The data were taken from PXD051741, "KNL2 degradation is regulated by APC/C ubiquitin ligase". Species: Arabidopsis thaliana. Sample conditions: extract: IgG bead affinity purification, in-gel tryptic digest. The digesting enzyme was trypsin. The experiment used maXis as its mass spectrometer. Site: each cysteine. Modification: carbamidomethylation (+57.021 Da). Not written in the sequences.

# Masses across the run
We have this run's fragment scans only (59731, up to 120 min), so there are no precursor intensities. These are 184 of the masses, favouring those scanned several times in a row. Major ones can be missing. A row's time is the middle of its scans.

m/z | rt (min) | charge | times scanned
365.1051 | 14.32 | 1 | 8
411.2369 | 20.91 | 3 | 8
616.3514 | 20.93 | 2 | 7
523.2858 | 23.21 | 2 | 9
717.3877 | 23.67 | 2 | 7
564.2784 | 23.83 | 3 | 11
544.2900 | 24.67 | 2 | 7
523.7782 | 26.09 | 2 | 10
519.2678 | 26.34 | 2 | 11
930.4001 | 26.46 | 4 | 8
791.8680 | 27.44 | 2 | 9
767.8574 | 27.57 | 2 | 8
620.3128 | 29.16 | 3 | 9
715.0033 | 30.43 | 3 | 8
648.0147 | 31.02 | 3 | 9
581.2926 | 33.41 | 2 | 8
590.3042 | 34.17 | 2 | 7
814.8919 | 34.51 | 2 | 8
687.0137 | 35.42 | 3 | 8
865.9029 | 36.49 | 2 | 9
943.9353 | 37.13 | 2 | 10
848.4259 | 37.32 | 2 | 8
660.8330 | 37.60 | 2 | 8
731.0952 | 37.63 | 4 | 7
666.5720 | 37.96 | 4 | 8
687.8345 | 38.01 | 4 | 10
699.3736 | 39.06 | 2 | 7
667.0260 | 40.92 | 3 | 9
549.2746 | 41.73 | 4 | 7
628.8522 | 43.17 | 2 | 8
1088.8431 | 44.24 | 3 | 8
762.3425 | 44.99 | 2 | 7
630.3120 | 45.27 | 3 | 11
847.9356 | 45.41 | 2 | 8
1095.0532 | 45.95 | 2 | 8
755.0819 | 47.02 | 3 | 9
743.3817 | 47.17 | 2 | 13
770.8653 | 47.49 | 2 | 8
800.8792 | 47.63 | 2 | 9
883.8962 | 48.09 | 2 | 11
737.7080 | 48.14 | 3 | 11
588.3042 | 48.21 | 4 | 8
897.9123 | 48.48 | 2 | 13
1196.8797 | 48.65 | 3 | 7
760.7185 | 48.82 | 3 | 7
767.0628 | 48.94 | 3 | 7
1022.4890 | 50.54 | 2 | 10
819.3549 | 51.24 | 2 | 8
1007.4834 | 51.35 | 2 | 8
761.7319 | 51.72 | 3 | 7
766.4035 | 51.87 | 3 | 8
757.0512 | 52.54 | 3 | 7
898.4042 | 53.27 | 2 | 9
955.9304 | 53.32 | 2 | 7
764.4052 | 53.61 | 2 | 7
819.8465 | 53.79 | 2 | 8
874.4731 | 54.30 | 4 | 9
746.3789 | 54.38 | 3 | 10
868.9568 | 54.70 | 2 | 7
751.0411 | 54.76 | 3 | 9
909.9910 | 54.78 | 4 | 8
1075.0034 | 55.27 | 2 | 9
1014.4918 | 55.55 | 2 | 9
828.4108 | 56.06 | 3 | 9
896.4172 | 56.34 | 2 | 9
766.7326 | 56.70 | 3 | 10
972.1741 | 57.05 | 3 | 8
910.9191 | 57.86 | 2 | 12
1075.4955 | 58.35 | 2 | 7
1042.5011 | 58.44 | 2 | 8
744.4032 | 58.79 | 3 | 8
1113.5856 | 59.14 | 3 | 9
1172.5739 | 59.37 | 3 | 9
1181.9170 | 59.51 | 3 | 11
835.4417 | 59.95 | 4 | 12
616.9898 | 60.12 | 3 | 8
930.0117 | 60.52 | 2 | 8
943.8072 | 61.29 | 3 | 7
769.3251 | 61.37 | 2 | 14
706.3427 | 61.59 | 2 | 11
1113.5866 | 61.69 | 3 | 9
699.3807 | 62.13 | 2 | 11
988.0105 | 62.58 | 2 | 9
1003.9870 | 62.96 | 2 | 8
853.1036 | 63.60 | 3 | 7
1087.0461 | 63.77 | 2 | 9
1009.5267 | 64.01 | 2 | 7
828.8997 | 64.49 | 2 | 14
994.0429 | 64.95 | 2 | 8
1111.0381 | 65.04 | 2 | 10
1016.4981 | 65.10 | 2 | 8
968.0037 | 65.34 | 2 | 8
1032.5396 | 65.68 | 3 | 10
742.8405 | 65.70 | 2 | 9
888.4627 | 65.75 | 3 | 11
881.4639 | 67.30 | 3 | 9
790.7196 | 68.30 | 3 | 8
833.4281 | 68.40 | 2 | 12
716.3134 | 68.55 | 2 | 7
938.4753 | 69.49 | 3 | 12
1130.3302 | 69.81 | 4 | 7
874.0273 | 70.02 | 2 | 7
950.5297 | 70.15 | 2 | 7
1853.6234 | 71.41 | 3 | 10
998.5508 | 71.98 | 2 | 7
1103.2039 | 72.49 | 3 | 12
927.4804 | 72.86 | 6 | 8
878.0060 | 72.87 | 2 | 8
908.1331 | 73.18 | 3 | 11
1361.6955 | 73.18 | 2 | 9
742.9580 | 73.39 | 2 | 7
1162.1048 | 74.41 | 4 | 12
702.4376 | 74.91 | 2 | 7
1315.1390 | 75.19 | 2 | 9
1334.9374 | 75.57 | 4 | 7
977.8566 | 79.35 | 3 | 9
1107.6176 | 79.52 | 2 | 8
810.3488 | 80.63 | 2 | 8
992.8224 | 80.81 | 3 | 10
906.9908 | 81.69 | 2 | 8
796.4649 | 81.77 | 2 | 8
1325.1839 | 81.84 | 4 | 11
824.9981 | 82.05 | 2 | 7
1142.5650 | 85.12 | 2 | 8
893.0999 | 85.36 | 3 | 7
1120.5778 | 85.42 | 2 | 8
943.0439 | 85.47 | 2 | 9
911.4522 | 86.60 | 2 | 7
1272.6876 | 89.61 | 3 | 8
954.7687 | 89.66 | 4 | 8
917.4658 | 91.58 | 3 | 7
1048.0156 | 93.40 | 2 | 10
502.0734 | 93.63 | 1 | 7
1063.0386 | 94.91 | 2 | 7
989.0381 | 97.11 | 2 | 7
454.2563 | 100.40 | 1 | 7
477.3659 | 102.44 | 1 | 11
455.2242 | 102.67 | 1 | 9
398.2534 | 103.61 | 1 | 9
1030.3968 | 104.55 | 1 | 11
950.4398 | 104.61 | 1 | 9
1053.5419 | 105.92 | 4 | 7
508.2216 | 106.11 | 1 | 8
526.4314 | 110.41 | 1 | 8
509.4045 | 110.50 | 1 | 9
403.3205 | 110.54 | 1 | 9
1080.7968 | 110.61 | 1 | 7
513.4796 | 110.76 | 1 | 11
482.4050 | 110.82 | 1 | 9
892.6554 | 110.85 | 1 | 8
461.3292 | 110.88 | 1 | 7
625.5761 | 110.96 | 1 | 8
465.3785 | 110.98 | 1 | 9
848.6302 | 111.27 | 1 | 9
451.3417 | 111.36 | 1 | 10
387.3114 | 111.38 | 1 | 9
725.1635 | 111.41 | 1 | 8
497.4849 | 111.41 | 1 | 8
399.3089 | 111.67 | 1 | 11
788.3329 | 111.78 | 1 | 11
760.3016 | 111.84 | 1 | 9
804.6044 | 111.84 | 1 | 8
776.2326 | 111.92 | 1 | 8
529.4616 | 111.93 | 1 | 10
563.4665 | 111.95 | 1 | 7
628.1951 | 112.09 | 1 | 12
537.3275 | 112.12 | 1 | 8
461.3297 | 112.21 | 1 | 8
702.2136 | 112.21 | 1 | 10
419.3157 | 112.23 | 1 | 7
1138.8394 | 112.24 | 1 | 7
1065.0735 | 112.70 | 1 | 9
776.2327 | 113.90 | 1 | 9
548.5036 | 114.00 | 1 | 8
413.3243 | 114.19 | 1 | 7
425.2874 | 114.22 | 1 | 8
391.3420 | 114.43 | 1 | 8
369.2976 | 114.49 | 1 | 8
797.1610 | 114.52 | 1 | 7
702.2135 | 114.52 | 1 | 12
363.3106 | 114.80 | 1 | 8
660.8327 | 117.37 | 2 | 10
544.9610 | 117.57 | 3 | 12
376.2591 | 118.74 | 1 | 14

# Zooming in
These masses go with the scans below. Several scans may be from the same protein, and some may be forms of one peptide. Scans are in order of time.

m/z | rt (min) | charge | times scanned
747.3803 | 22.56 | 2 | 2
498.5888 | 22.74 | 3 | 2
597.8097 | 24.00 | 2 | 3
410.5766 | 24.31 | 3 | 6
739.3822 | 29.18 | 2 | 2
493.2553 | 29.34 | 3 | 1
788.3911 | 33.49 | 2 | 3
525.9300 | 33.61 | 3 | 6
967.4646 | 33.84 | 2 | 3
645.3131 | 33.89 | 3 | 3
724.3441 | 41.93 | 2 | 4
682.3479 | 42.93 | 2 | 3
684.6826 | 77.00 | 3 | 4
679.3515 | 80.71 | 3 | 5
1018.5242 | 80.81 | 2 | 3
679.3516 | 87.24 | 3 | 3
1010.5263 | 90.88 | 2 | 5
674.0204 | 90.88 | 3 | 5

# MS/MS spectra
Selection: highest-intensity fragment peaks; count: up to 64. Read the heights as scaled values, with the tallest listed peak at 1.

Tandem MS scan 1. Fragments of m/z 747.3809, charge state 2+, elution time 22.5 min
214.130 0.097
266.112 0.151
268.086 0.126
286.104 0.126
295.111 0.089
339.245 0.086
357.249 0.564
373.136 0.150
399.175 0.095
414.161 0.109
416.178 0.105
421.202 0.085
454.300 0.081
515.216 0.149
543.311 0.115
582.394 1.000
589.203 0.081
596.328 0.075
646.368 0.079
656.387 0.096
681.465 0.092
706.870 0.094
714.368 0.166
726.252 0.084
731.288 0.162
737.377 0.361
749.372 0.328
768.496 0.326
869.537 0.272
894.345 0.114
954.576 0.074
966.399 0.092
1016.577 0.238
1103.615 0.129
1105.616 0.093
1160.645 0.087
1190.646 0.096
Ions assigned: 357.249 [y3] | 582.394 [y5] | 681.465 [y6] | 768.496 [y7] | 869.537 [y8] | 1016.577 [y9] | 1103.615 [y10] | 1190.646 [y11] | 726.252 [b7] | 543.311 [y10-H2O++] | 286.104 [b3-H2O] | 373.136 [b4-H2O] | 894.345 [b9-H2O]
What it could be: {"DSTSSM(ox)TSVPKPLK": "confident"}

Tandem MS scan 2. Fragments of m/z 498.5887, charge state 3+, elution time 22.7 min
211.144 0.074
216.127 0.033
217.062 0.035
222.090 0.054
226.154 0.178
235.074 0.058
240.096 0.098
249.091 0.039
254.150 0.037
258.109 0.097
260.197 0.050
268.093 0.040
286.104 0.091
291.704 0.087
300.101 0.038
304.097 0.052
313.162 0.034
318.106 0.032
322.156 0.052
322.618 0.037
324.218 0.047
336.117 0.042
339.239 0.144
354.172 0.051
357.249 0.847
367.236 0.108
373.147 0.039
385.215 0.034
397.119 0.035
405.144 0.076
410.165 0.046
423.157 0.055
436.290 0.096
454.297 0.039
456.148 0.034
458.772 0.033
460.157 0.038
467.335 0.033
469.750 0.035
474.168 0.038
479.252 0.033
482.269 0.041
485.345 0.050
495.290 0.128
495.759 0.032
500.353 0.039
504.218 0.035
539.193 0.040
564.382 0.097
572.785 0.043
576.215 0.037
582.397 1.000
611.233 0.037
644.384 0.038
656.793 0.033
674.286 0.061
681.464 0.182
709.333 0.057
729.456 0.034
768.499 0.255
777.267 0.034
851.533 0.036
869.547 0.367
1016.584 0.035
Same neutral mass as scan 1, in a different charge state and at about the same time. The peaks in common include that scan's y3, y5, y6, y7, y8 and y9.
Ions assigned: 260.197 [y2] | 357.249 [y3] | 485.345 [y4] | 582.397 [y5] | 291.704 [y5++] | 681.464 [y6] | 768.499 [y7] | 869.547 [y8] | 1016.584 [y9] | 339.239 [y3-H2O] | 467.335 [y4-H2O] | 851.533 [y8-H2O] | 286.104 [b3-H2O] | 211.144 [PL internal] | 226.154 [PK internal] | 235.074 [SM(ox) internal] | 249.091 [M(ox)T internal] | 423.157 [TSSM(ox) internal] | 436.290 [PKPL internal]
What it could be: {"DSTSSM(ox)TSVPKPLK": "confident"}

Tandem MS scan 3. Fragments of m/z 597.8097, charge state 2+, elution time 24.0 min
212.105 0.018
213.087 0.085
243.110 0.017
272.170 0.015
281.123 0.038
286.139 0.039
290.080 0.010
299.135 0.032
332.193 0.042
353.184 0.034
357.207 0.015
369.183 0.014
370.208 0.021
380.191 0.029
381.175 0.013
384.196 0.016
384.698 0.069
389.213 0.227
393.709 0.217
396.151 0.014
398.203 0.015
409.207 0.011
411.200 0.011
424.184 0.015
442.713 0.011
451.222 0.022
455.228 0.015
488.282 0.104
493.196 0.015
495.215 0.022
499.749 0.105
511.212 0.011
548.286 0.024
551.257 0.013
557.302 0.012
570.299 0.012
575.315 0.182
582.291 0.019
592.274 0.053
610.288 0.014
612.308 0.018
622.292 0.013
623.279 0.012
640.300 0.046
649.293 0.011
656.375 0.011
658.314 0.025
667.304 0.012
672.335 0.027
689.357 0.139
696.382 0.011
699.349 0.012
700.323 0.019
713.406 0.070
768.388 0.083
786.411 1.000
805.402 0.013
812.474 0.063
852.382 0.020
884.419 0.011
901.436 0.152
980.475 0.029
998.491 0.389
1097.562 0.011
Ions assigned: 332.193 [y4] | 389.213 [y5] | 488.282 [y6] | 575.315 [y7] | 689.357 [y8] | 786.411 [y9] | 393.709 [y9++] | 901.436 [y10] | 451.222 [y10++] | 998.491 [y11] | 499.749 [y11++] | 1097.562 [y12] | 409.207 [b4] | 557.302 [y7-H2O] | 672.335 [y8-NH3] | 884.419 [y10-NH3] | 442.713 [y10-NH3++] | 980.475 [y11-H2O] | 212.105 [PN internal] | 213.087 [PD internal] | 243.110 [GGGA internal] | 281.123 [PNS-H2O internal] | 299.135 [PNS internal] | 398.203 [PNSV internal] | 424.184 [PDPN internal] | 455.228 [PNSVG internal] | 511.212 [PDPNS internal]
What it could be: {"PVPDPNSVGGGAK": "confident"}

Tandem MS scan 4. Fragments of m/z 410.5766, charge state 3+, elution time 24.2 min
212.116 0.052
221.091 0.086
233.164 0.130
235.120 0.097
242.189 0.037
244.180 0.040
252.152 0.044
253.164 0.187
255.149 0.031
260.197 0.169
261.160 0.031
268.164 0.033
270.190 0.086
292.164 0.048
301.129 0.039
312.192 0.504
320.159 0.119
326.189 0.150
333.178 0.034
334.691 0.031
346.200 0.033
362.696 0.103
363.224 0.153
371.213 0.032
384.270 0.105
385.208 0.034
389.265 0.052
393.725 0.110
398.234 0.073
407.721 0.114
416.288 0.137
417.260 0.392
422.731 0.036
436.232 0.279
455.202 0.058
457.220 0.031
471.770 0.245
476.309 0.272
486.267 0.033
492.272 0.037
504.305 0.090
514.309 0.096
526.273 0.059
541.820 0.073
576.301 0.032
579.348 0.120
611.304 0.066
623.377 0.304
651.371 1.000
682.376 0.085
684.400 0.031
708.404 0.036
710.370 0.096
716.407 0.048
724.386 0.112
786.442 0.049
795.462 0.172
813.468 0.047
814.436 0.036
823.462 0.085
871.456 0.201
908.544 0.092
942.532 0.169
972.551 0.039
Ions assigned: 260.197 [y2] | 416.288 [y4] | 579.348 [y5] | 716.407 [y6] | 813.468 [y7] | 261.160 [b2] | 417.260 [b3] | 514.309 [b4] | 651.371 [b5] | 326.189 [b5++] | 814.436 [b6] | 407.721 [b6++] | 871.456 [b7] | 436.232 [b7++] | 233.164 [a2] | 389.265 [a3] | 623.377 [a5] | 786.442 [a6] | 221.091 [YG internal] | 235.120 [PH internal] | 270.190 [LR internal] | 301.129 [HY internal] | 320.159 [YGV internal] | 455.202 [PHYG internal] | 457.220 [HYGV internal] | 504.305 [LRPH internal]
What it could be: {"FLRPHYGVLK": "confident"}

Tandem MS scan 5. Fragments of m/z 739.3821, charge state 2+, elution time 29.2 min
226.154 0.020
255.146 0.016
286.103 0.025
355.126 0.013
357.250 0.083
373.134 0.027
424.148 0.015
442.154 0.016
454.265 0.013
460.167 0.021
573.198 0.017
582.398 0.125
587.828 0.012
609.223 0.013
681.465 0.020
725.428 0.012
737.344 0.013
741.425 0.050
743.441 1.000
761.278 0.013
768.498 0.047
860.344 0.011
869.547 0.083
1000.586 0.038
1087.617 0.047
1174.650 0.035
Against scan 2, this peptide measures about 15.99 Da lighter. The peaks in common include scan 2's y3, y5, y6, y7 and y8. Shifted by that mass: scan 2's y9 to 1000.586.
Ions assigned: 357.250 [y3] | 582.398 [y5] | 681.465 [y6] | 768.498 [y7] | 869.547 [y8] | 1000.586 [y9] | 1087.617 [y10] | 1174.650 [y11] | 587.828 [y11++] | 609.223 [b6] | 286.103 [b3-H2O] | 373.134 [b4-H2O] | 460.167 [b5-H2O]
What it could be: {"DSTSSMTSVPKPLK": "confident"}

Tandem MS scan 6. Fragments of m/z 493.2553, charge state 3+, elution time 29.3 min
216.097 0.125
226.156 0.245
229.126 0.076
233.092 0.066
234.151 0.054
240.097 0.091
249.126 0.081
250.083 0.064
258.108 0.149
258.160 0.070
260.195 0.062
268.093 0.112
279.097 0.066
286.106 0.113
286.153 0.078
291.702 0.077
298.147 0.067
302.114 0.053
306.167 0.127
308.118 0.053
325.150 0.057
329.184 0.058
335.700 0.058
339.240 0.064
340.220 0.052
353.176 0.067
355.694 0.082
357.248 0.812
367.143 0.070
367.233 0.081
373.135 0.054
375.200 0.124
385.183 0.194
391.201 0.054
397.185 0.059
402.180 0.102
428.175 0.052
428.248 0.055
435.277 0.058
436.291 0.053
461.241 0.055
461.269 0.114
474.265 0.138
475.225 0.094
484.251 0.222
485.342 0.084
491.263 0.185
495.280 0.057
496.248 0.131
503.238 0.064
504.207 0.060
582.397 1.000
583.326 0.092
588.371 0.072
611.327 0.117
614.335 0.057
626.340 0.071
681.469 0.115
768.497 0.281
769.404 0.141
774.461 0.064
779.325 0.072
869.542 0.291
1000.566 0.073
Same neutral mass as scan 5, in a different charge state and at about the same time. Recurring here: that scan's y3, y5, y6, y7 and y8.
Ions assigned: 260.195 [y2] | 357.248 [y3] | 485.342 [y4] | 582.397 [y5] | 291.702 [y5++] | 681.469 [y6] | 768.497 [y7] | 869.542 [y8] | 435.277 [y8++] | 339.240 [y3-H2O] | 340.220 [y3-NH3] | 286.106 [b3-H2O] | 373.135 [b4-H2O] | 436.291 [PKPL internal]
What it could be: {"DSTSSMTSVPKPLK": "confident"}

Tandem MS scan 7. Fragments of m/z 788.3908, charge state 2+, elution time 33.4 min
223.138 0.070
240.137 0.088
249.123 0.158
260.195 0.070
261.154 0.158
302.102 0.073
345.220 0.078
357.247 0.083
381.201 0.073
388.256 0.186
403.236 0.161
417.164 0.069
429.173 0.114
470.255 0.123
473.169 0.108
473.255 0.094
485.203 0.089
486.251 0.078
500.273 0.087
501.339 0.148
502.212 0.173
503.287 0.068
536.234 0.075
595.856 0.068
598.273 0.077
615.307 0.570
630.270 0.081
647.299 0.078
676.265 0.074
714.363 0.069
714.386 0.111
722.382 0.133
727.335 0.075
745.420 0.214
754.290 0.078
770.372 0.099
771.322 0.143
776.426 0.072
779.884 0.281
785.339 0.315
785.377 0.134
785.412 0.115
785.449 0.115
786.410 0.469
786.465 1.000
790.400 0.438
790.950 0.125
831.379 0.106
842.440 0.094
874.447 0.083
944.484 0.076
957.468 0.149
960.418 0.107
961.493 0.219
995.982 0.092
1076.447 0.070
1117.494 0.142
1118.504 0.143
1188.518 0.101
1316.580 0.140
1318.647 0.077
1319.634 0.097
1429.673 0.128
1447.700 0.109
Ions assigned: 260.195 [y2] | 388.256 [y3] | 501.339 [y4] | 745.420 [y6] | 874.447 [y7] | 961.493 [y8] | 1318.647 [y11] | 1447.700 [y12] | 502.212 [b4] | 615.307 [b5] | 831.379 [b7] | 960.418 [b8] | 1188.518 [b10] | 1316.580 [b11] | 1429.673 [b12] | 240.137 [b2-H2O] | 598.273 [b5-NH3] | 779.884 [parent-NH3++]
What it could be: {"KEEDLSEEDLQLK": "confident"}

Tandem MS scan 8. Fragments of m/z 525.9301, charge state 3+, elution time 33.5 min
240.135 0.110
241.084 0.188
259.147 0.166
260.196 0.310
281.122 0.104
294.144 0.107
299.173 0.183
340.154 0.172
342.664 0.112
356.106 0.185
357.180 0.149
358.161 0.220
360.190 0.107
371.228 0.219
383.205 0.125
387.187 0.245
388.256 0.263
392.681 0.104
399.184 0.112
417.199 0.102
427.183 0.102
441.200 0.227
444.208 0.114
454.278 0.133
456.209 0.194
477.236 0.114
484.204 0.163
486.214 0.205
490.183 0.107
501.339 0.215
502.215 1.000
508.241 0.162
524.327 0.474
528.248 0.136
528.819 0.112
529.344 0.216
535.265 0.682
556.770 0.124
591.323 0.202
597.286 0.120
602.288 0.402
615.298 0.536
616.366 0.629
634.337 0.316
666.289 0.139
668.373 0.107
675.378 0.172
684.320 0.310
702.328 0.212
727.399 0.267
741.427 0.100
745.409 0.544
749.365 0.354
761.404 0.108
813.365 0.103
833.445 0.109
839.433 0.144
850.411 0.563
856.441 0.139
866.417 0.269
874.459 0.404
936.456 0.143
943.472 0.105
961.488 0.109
The same neutral mass as scan 7, at another charge and at about the same time. The peaks in common include scan 7's b4, b5, y2, y3, y4, y6, y7 and y8.
Ions assigned: 260.196 [y2] | 388.256 [y3] | 501.339 [y4] | 616.366 [y5] | 745.409 [y6] | 874.459 [y7] | 961.488 [y8] | 387.187 [b3] | 502.215 [b4] | 615.298 [b5] | 702.328 [b6] | 371.228 [y3-NH3] | 727.399 [y6-H2O] | 856.441 [y7-H2O] | 943.472 [y8-H2O] | 240.135 [b2-H2O] | 484.204 [b4-H2O] | 597.286 [b5-H2O] | 684.320 [b6-H2O] | 342.664 [b6-H2O++] | 813.365 [b7-H2O] | 358.161 [EDL internal]
What it could be: {"KEEDLSEEDLQLK": "confident"}

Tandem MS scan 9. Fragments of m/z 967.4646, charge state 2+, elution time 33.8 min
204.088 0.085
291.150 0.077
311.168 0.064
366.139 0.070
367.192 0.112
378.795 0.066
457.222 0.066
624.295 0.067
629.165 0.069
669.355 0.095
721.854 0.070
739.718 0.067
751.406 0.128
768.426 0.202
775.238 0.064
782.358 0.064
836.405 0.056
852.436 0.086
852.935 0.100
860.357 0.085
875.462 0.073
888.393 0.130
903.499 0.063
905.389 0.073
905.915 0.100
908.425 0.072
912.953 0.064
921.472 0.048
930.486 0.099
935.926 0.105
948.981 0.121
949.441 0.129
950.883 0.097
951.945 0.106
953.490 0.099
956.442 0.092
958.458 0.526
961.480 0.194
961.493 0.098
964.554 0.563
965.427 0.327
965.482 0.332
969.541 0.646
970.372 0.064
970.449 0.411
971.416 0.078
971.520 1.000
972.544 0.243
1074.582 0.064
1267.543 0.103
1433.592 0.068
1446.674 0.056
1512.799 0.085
Ions assigned: 961.480 [y8] | 1074.582 [y9] | 852.436 [y14++] | 860.357 [b7] | 1433.592 [b12] | 958.458 [parent-H2O++] | 852.935 [y14++ M+1]
What it could be: {"DDKKEEDLSEEDLQLK": "fairly confident"}

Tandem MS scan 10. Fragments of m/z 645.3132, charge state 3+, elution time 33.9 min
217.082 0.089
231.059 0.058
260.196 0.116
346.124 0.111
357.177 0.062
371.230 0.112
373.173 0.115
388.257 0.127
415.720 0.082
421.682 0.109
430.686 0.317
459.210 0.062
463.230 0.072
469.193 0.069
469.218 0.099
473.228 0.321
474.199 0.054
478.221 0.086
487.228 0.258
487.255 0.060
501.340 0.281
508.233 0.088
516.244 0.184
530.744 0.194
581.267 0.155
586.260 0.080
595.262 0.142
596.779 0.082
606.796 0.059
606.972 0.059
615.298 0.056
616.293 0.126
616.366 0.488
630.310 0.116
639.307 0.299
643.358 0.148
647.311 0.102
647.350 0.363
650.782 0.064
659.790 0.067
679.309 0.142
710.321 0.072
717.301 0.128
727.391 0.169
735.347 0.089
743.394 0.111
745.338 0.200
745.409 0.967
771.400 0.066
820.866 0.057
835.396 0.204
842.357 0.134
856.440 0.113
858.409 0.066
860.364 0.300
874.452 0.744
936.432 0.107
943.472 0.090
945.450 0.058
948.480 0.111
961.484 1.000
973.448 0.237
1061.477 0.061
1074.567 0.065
Same neutral mass as scan 9, in a different charge state and at about the same time. Shared peaks include scan 9's b7, y8 and y9.
Ions assigned: 260.196 [y2] | 388.257 [y3] | 501.340 [y4] | 616.366 [y5] | 745.409 [y6] | 874.452 [y7] | 961.484 [y8] | 1074.567 [y9] | 606.972 [y15+++] | 231.059 [b2] | 487.255 [b4] | 616.293 [b5] | 745.338 [b6] | 373.173 [b6++] | 860.364 [b7] | 430.686 [b7++] | 973.448 [b8] | 487.228 [b8++] | 530.744 [b9++] | 595.262 [b10++] | 659.790 [b11++] | 717.301 [b12++] | 371.230 [y3-NH3] | 856.440 [y7-H2O] | 943.472 [y8-H2O] | 842.357 [b7-H2O] | 421.682 [b7-H2O++] | 478.221 [b8-H2O++] | 586.260 [b10-H2O++] | 650.782 [b11-H2O++] | 945.450 [a8] | 639.307 [parent-H2O+++] | 217.082 [SE internal] | 346.124 [SEE internal] | 357.177 [DLQ internal] | 459.210 [LSEE internal]
What it could be: {"DDKKEEDLSEEDLQLK": "confident"}

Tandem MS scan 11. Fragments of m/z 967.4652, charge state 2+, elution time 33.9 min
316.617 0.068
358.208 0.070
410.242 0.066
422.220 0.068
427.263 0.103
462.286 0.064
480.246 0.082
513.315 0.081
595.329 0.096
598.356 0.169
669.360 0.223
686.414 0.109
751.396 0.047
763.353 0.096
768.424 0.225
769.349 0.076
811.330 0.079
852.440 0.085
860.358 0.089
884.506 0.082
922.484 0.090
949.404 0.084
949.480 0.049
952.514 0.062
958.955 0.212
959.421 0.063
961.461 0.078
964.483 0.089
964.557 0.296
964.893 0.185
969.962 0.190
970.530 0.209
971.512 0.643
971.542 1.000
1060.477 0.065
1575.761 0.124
Ions assigned: 1575.761 [y13] | 852.440 [y14++] | 860.358 [b7] | 1060.477 [b9] | 598.356 [y5-H2O] | 958.955 [parent-NH3++]
What it could be: {"DDKKEEDLSEEDLQLK": "fairly confident"}

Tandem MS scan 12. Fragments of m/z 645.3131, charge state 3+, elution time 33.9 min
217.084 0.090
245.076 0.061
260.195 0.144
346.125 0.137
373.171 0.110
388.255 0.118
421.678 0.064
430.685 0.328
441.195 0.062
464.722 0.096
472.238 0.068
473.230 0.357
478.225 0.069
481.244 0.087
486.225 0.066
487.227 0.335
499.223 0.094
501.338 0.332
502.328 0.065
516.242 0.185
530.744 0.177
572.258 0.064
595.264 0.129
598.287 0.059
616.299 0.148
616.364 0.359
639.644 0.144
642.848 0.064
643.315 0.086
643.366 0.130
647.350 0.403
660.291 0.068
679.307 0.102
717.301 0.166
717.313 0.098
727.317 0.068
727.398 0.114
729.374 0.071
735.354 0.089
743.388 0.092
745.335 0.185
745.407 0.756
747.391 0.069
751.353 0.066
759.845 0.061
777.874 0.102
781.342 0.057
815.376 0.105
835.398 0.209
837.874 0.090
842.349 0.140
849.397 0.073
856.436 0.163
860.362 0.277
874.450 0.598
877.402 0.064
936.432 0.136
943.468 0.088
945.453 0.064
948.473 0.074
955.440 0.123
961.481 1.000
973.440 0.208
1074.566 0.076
Same precursor as scan 10 and at about the same time. The peaks in common include scan 10's y2, y3, y4, y5, y6, y7, y8 and y9.
Ions assigned: 260.195 [y2] | 388.255 [y3] | 501.338 [y4] | 616.364 [y5] | 745.407 [y6] | 874.450 [y7] | 961.481 [y8] | 481.244 [y8++] | 1074.566 [y9] | 745.335 [b6] | 373.171 [b6++] | 860.362 [b7] | 430.685 [b7++] | 973.440 [b8] | 487.227 [b8++] | 530.744 [b9++] | 595.264 [b10++] | 717.301 [b12++] | 837.874 [b14++] | 727.398 [y6-H2O] | 856.436 [y7-H2O] | 943.468 [y8-H2O] | 472.238 [y8-H2O++] | 598.287 [b5-H2O] | 842.349 [b7-H2O] | 421.678 [b7-H2O++] | 955.440 [b8-H2O] | 478.225 [b8-H2O++] | 945.453 [a8] | 217.084 [SE internal] | 245.076 [ED internal] | 346.125 [SEE internal]
What it could be: {"DDKKEEDLSEEDLQLK": "confident"}

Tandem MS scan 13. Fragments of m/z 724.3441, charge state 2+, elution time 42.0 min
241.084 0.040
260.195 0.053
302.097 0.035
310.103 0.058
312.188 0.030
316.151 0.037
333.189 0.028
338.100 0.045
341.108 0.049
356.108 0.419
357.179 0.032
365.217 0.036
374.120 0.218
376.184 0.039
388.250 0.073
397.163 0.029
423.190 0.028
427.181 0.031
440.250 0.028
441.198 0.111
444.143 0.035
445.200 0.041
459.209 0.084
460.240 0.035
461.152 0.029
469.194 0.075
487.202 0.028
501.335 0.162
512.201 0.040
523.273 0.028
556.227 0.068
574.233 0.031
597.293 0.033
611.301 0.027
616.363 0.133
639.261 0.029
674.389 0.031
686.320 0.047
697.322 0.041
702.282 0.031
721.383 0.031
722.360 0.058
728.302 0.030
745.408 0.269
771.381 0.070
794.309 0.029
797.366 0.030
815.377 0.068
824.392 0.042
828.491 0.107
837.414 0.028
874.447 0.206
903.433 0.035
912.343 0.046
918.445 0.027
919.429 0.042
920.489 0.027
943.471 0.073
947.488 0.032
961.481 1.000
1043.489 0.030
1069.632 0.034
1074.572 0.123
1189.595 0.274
Against scan 7, the neutral mass is about 128.09 Da lighter. Shared peaks include scan 7's y2, y3, y4, y6, y7 and y8. Shifted by that mass: scan 7's b4 to 374.120 (b3 here), b5 to 487.202 (b4 here).
Ions assigned: 260.195 [y2] | 388.250 [y3] | 501.335 [y4] | 616.363 [y5] | 745.408 [y6] | 874.447 [y7] | 961.481 [y8] | 1074.572 [y9] | 1189.595 [y10] | 374.120 [b3] | 487.202 [b4] | 574.233 [b5] | 943.471 [y8-H2O] | 241.084 [b2-H2O] | 356.108 [b3-H2O] | 469.194 [b4-H2O] | 556.227 [b5-H2O] | 459.209 [a4] | 316.151 [DLS internal] | 357.179 [DLQ internal] | 461.152 [SEED internal]
What it could be: {"EEDLSEEDLQLK": "confident"}

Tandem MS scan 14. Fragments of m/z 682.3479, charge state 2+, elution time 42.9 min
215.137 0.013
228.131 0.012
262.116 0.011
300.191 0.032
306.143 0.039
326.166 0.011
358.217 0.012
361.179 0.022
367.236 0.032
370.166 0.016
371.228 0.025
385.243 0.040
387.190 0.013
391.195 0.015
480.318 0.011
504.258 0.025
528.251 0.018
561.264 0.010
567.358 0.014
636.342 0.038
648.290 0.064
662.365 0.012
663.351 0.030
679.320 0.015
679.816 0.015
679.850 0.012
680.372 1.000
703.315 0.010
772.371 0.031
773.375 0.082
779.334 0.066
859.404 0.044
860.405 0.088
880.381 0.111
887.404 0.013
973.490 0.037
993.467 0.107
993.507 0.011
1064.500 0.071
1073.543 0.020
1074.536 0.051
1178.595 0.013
Ions assigned: 361.179 [y3] | 561.264 [y5] | 648.290 [y6] | 779.334 [y7] | 880.381 [y8] | 993.467 [y9] | 1064.500 [y10] | 300.191 [b3] | 371.228 [b4]
What it could be: {"SVLALTMSAEGER": "confident"}

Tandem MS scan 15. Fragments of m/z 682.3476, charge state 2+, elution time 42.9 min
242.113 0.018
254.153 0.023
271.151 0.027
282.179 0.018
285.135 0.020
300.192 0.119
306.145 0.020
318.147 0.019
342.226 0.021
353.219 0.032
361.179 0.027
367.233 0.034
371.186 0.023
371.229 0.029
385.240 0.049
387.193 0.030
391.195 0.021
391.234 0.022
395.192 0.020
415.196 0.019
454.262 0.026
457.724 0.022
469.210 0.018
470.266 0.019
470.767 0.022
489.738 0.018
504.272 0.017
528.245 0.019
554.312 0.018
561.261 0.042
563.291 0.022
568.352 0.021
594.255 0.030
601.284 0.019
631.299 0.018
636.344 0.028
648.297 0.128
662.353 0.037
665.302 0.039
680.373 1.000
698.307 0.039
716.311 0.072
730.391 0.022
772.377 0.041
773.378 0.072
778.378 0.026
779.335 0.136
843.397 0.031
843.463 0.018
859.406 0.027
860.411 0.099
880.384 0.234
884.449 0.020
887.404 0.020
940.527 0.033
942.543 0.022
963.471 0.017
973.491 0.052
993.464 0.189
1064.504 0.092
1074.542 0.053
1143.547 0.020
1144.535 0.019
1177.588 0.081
The same precursor as scan 14 and at about the same time. The peaks in common include that scan's b4, y3, y5, y6, y7, y8, y9 and y10.
Ions assigned: 361.179 [y3] | 561.261 [y5] | 648.297 [y6] | 779.335 [y7] | 880.384 [y8] | 993.464 [y9] | 1064.504 [y10] | 1177.588 [y11] | 300.192 [b3] | 371.229 [b4] | 282.179 [b3-H2O] | 353.219 [b4-H2O]
What it could be: {"SVLALTMSAEGER": "confident"}

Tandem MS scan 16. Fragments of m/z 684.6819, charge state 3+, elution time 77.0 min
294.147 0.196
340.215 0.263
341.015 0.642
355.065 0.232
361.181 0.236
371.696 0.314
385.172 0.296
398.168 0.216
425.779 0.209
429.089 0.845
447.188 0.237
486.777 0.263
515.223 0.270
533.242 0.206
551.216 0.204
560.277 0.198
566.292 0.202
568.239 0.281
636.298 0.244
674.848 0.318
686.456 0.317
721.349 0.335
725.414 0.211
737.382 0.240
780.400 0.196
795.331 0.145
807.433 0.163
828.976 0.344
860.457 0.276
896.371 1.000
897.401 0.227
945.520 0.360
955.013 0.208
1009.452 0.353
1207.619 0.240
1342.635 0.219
Ions assigned: 361.181 [y3] | 795.331 [y7] | 398.168 [y7++] | 896.371 [y8] | 1009.452 [y9] | 447.188 [b4] | 560.277 [b5]
What it could be: {"M(ox)LADILSVLALTM(ox)SAEGER": "fairly confident"}

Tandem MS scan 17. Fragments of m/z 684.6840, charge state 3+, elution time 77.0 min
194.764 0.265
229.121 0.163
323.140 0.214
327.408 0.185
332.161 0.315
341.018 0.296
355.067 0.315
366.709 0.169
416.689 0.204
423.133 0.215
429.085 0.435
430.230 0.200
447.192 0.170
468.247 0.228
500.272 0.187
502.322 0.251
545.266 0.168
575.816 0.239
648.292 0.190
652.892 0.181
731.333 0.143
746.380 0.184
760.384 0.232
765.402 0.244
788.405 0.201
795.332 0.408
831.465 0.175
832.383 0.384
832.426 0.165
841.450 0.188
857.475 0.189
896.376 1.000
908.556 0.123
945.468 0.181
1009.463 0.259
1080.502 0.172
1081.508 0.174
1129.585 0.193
Same precursor as scan 16 and at about the same time. Shared peaks include that scan's b4, y7, y8 and y9.
Ions assigned: 648.292 [y6] | 795.332 [y7] | 896.376 [y8] | 1009.463 [y9] | 1080.502 [y10] | 332.161 [b3] | 447.192 [b4] | 760.384 [b7] | 731.333 [y7-CH4SO] | 832.383 [y8-CH4SO] | 945.468 [y9-CH4SO] | 1129.585 [y11-CH4SO] | 841.450 [b8-H2O] | 1081.508 [y10 M+1]
What it could be: {"M(ox)LADILSVLALTM(ox)SAEGER": "fairly confident"}

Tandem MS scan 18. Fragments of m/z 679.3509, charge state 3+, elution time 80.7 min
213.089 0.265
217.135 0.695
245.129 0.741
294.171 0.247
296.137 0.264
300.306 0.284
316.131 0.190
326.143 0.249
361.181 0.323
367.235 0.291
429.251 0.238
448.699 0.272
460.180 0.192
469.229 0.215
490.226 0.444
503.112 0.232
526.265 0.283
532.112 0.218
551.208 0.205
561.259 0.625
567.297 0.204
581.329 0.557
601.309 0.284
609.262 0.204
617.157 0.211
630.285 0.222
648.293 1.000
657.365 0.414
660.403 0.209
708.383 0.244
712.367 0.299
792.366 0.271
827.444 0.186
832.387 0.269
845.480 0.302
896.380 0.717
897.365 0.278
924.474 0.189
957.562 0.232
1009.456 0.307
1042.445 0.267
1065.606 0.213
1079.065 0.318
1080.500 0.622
Compared with scan 16, the neutral mass is about 15.99 Da lighter. The peaks in common include scan 16's y3, y8 and y9.
Ions assigned: 361.181 [y3] | 490.226 [y4] | 561.259 [y5] | 648.293 [y6] | 896.380 [y8] | 448.699 [y8++] | 1009.456 [y9] | 1080.500 [y10] | 245.129 [b2] | 657.365 [b6] | 630.285 [y6-H2O] | 526.265 [b5-H2O] | 217.135 [a2]
What it could be: {"MLADILSVLALTM(ox)SAEGER": "confident"}

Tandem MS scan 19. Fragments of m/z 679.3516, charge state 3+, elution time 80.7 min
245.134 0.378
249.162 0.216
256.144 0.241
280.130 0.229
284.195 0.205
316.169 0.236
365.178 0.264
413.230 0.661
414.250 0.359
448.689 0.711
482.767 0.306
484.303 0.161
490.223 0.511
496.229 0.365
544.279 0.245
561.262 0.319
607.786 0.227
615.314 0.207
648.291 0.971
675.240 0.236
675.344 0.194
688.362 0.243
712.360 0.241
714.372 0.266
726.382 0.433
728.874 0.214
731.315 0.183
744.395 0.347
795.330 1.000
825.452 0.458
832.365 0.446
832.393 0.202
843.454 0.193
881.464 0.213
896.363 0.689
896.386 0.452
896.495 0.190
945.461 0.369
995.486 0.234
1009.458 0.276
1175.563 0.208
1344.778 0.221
The same precursor as scan 18 and at about the same time. Shared peaks include scan 18's b2, y4, y5, y6, y8, y8++ and y9.
Ions assigned: 490.223 [y4] | 561.262 [y5] | 648.291 [y6] | 795.330 [y7] | 896.386 [y8] | 448.689 [y8++] | 1009.458 [y9] | 245.134 [b2] | 316.169 [b3] | 544.279 [b5] | 744.395 [b7] | 843.454 [b8] | 945.461 [y9-CH4SO] | 496.229 [y9-H2O++] | 1175.563 [y11-H2O] | 726.382 [b7-H2O] | 825.452 [b8-H2O] | 284.195 [VLA internal]
What it could be: {"MLADILSVLALTM(ox)SAEGER": "confident"}

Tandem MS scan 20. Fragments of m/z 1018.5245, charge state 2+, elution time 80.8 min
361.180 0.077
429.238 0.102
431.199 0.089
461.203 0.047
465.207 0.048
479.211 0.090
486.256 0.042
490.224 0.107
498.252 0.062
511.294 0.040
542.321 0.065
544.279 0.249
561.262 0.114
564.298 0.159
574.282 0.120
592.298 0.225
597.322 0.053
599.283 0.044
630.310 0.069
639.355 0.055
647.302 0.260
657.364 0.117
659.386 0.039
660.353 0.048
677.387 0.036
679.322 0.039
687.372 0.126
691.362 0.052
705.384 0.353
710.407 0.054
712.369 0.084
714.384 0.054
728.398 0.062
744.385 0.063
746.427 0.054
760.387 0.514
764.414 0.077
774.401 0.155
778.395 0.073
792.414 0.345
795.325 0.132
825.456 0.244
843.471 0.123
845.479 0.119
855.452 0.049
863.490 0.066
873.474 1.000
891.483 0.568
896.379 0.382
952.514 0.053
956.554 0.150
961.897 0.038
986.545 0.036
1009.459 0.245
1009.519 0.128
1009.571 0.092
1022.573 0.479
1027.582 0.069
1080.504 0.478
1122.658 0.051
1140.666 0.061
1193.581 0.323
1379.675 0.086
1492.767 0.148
Same neutral mass as scan 19, in a different charge state and at about the same time. Shared peaks include scan 19's b5, b7, b8, y4, y5, y7, y8 and y9.
Ions assigned: 361.180 [y3] | 490.224 [y4] | 561.262 [y5] | 795.325 [y7] | 896.379 [y8] | 1009.459 [y9] | 1080.504 [y10] | 1193.581 [y11] | 1379.675 [y13] | 1492.767 [y14] | 431.199 [b4] | 544.279 [b5] | 657.364 [b6] | 744.385 [b7] | 843.471 [b8] | 956.554 [b9] | 1027.582 [b10] | 1140.666 [b11] | 639.355 [b6-H2O] | 825.456 [b8-H2O] | 1009.571 [b10-H2O] | 1122.658 [b11-H2O] | 1009.519 [parent-H2O++]
What it could be: {"MLADILSVLALTM(ox)SAEGER": "confident"}

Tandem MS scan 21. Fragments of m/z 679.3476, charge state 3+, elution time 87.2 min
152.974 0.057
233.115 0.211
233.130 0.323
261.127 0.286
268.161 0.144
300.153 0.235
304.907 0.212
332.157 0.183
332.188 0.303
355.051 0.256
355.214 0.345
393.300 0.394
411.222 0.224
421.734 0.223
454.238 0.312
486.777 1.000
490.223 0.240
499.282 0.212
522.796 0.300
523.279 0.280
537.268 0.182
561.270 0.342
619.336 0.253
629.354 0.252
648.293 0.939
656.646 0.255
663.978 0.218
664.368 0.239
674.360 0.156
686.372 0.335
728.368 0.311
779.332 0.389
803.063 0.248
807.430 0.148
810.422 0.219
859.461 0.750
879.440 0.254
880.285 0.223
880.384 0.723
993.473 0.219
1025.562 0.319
The same precursor as scan 18, but 7 min later. A modification may sit on another residue here, which would move the fragments between the two sites. The peaks in common include that scan's y4, y5 and y6.
Ions assigned: 490.223 [y4] | 561.270 [y5] | 648.293 [y6] | 779.332 [y7] | 880.384 [y8] | 993.473 [y9] | 261.127 [b2] | 332.157 [b3] | 859.461 [b8] | 1025.562 [b10-H2O] | 233.130 [a2]
What it could be: {"M(ox)LADILSVLALTMSAEGER": "fairly confident"}

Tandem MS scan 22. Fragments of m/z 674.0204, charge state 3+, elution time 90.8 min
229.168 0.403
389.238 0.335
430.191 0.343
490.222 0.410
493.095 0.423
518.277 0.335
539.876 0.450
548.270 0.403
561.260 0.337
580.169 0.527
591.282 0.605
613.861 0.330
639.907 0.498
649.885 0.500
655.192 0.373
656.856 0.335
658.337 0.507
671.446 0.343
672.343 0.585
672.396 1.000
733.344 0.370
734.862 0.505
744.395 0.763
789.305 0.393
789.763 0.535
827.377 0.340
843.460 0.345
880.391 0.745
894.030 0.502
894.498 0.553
Relative to scan 21, this peptide measures about 15.98 Da lighter. Recurring here: scan 21's y4, y5 and y8. Moved by the same mass: scan 21's b8 to 843.460.
Ions assigned: 490.222 [y4] | 561.260 [y5] | 880.391 [y8] | 744.395 [b7] | 843.460 [b8]
What it could be: {"MLADILSVLALTMSAEGER": "fairly confident"}

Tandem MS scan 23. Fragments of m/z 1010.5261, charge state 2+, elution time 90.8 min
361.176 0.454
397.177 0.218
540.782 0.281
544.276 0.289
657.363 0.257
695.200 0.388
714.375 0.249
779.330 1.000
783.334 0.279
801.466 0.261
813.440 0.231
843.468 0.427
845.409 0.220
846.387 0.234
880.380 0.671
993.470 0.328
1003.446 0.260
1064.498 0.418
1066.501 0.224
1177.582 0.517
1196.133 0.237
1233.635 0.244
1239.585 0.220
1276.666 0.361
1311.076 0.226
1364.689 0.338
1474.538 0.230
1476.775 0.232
Compared with scan 21, this peptide measures about 15.98 Da lighter. Recurring here: that scan's y7, y8 and y9. Shifted by that mass: scan 21's b8 to 843.468.
Ions assigned: 361.176 [y3] | 779.330 [y7] | 880.380 [y8] | 993.470 [y9] | 1064.498 [y10] | 1177.582 [y11] | 1276.666 [y12] | 1476.775 [y14] | 544.276 [b5] | 657.363 [b6] | 843.468 [b8]
What it could be: {"MLADILSVLALTMSAEGER": "confident"}

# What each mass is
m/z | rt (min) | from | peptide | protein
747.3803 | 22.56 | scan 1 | DSTSSM(ox)TSVPKPLK | RPN1B
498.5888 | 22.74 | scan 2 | DSTSSM(ox)TSVPKPLK | RPN1B
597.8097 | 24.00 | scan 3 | PVPDPNSVGGGAK | RPN1B
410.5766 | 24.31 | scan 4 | FLRPHYGVLK | RPN1B
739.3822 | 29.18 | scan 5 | DSTSSMTSVPKPLK | RPN1B
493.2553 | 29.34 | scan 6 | DSTSSMTSVPKPLK | RPN1B
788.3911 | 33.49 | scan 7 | KEEDLSEEDLQLK | RPN1B
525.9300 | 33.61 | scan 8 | KEEDLSEEDLQLK | RPN1B
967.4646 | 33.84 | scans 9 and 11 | DDKKEEDLSEEDLQLK | RPN1B
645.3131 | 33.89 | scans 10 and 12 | DDKKEEDLSEEDLQLK | RPN1B
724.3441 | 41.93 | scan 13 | EEDLSEEDLQLK | RPN1B
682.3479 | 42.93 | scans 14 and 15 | SVLALTMSAEGER | RPN1B
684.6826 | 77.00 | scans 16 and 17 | M(ox)LADILSVLALTM(ox)SAEGER | RPN1B
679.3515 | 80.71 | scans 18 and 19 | MLADILSVLALTM(ox)SAEGER | RPN1B
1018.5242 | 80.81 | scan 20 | MLADILSVLALTM(ox)SAEGER | RPN1B
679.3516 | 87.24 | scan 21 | M(ox)LADILSVLALTMSAEGER | RPN1B
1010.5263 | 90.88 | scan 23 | MLADILSVLALTMSAEGER | RPN1B
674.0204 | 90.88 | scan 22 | MLADILSVLALTMSAEGER | RPN1B

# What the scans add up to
- Scans 1, 2, 3, 4, 5, 6, 7, 8, 9, 10, 11, 12, 13, 14, 15, 16, 17, 18, 19, 20, 21, 22 and 23: 8 peptides of 26S proteasome non-ATPase regulatory subunit 2 homolog B (RPN1B, Q6XJG8). These scans cover residues 3-15, 32-47, 78-101 and 115-133 of its 891 residues.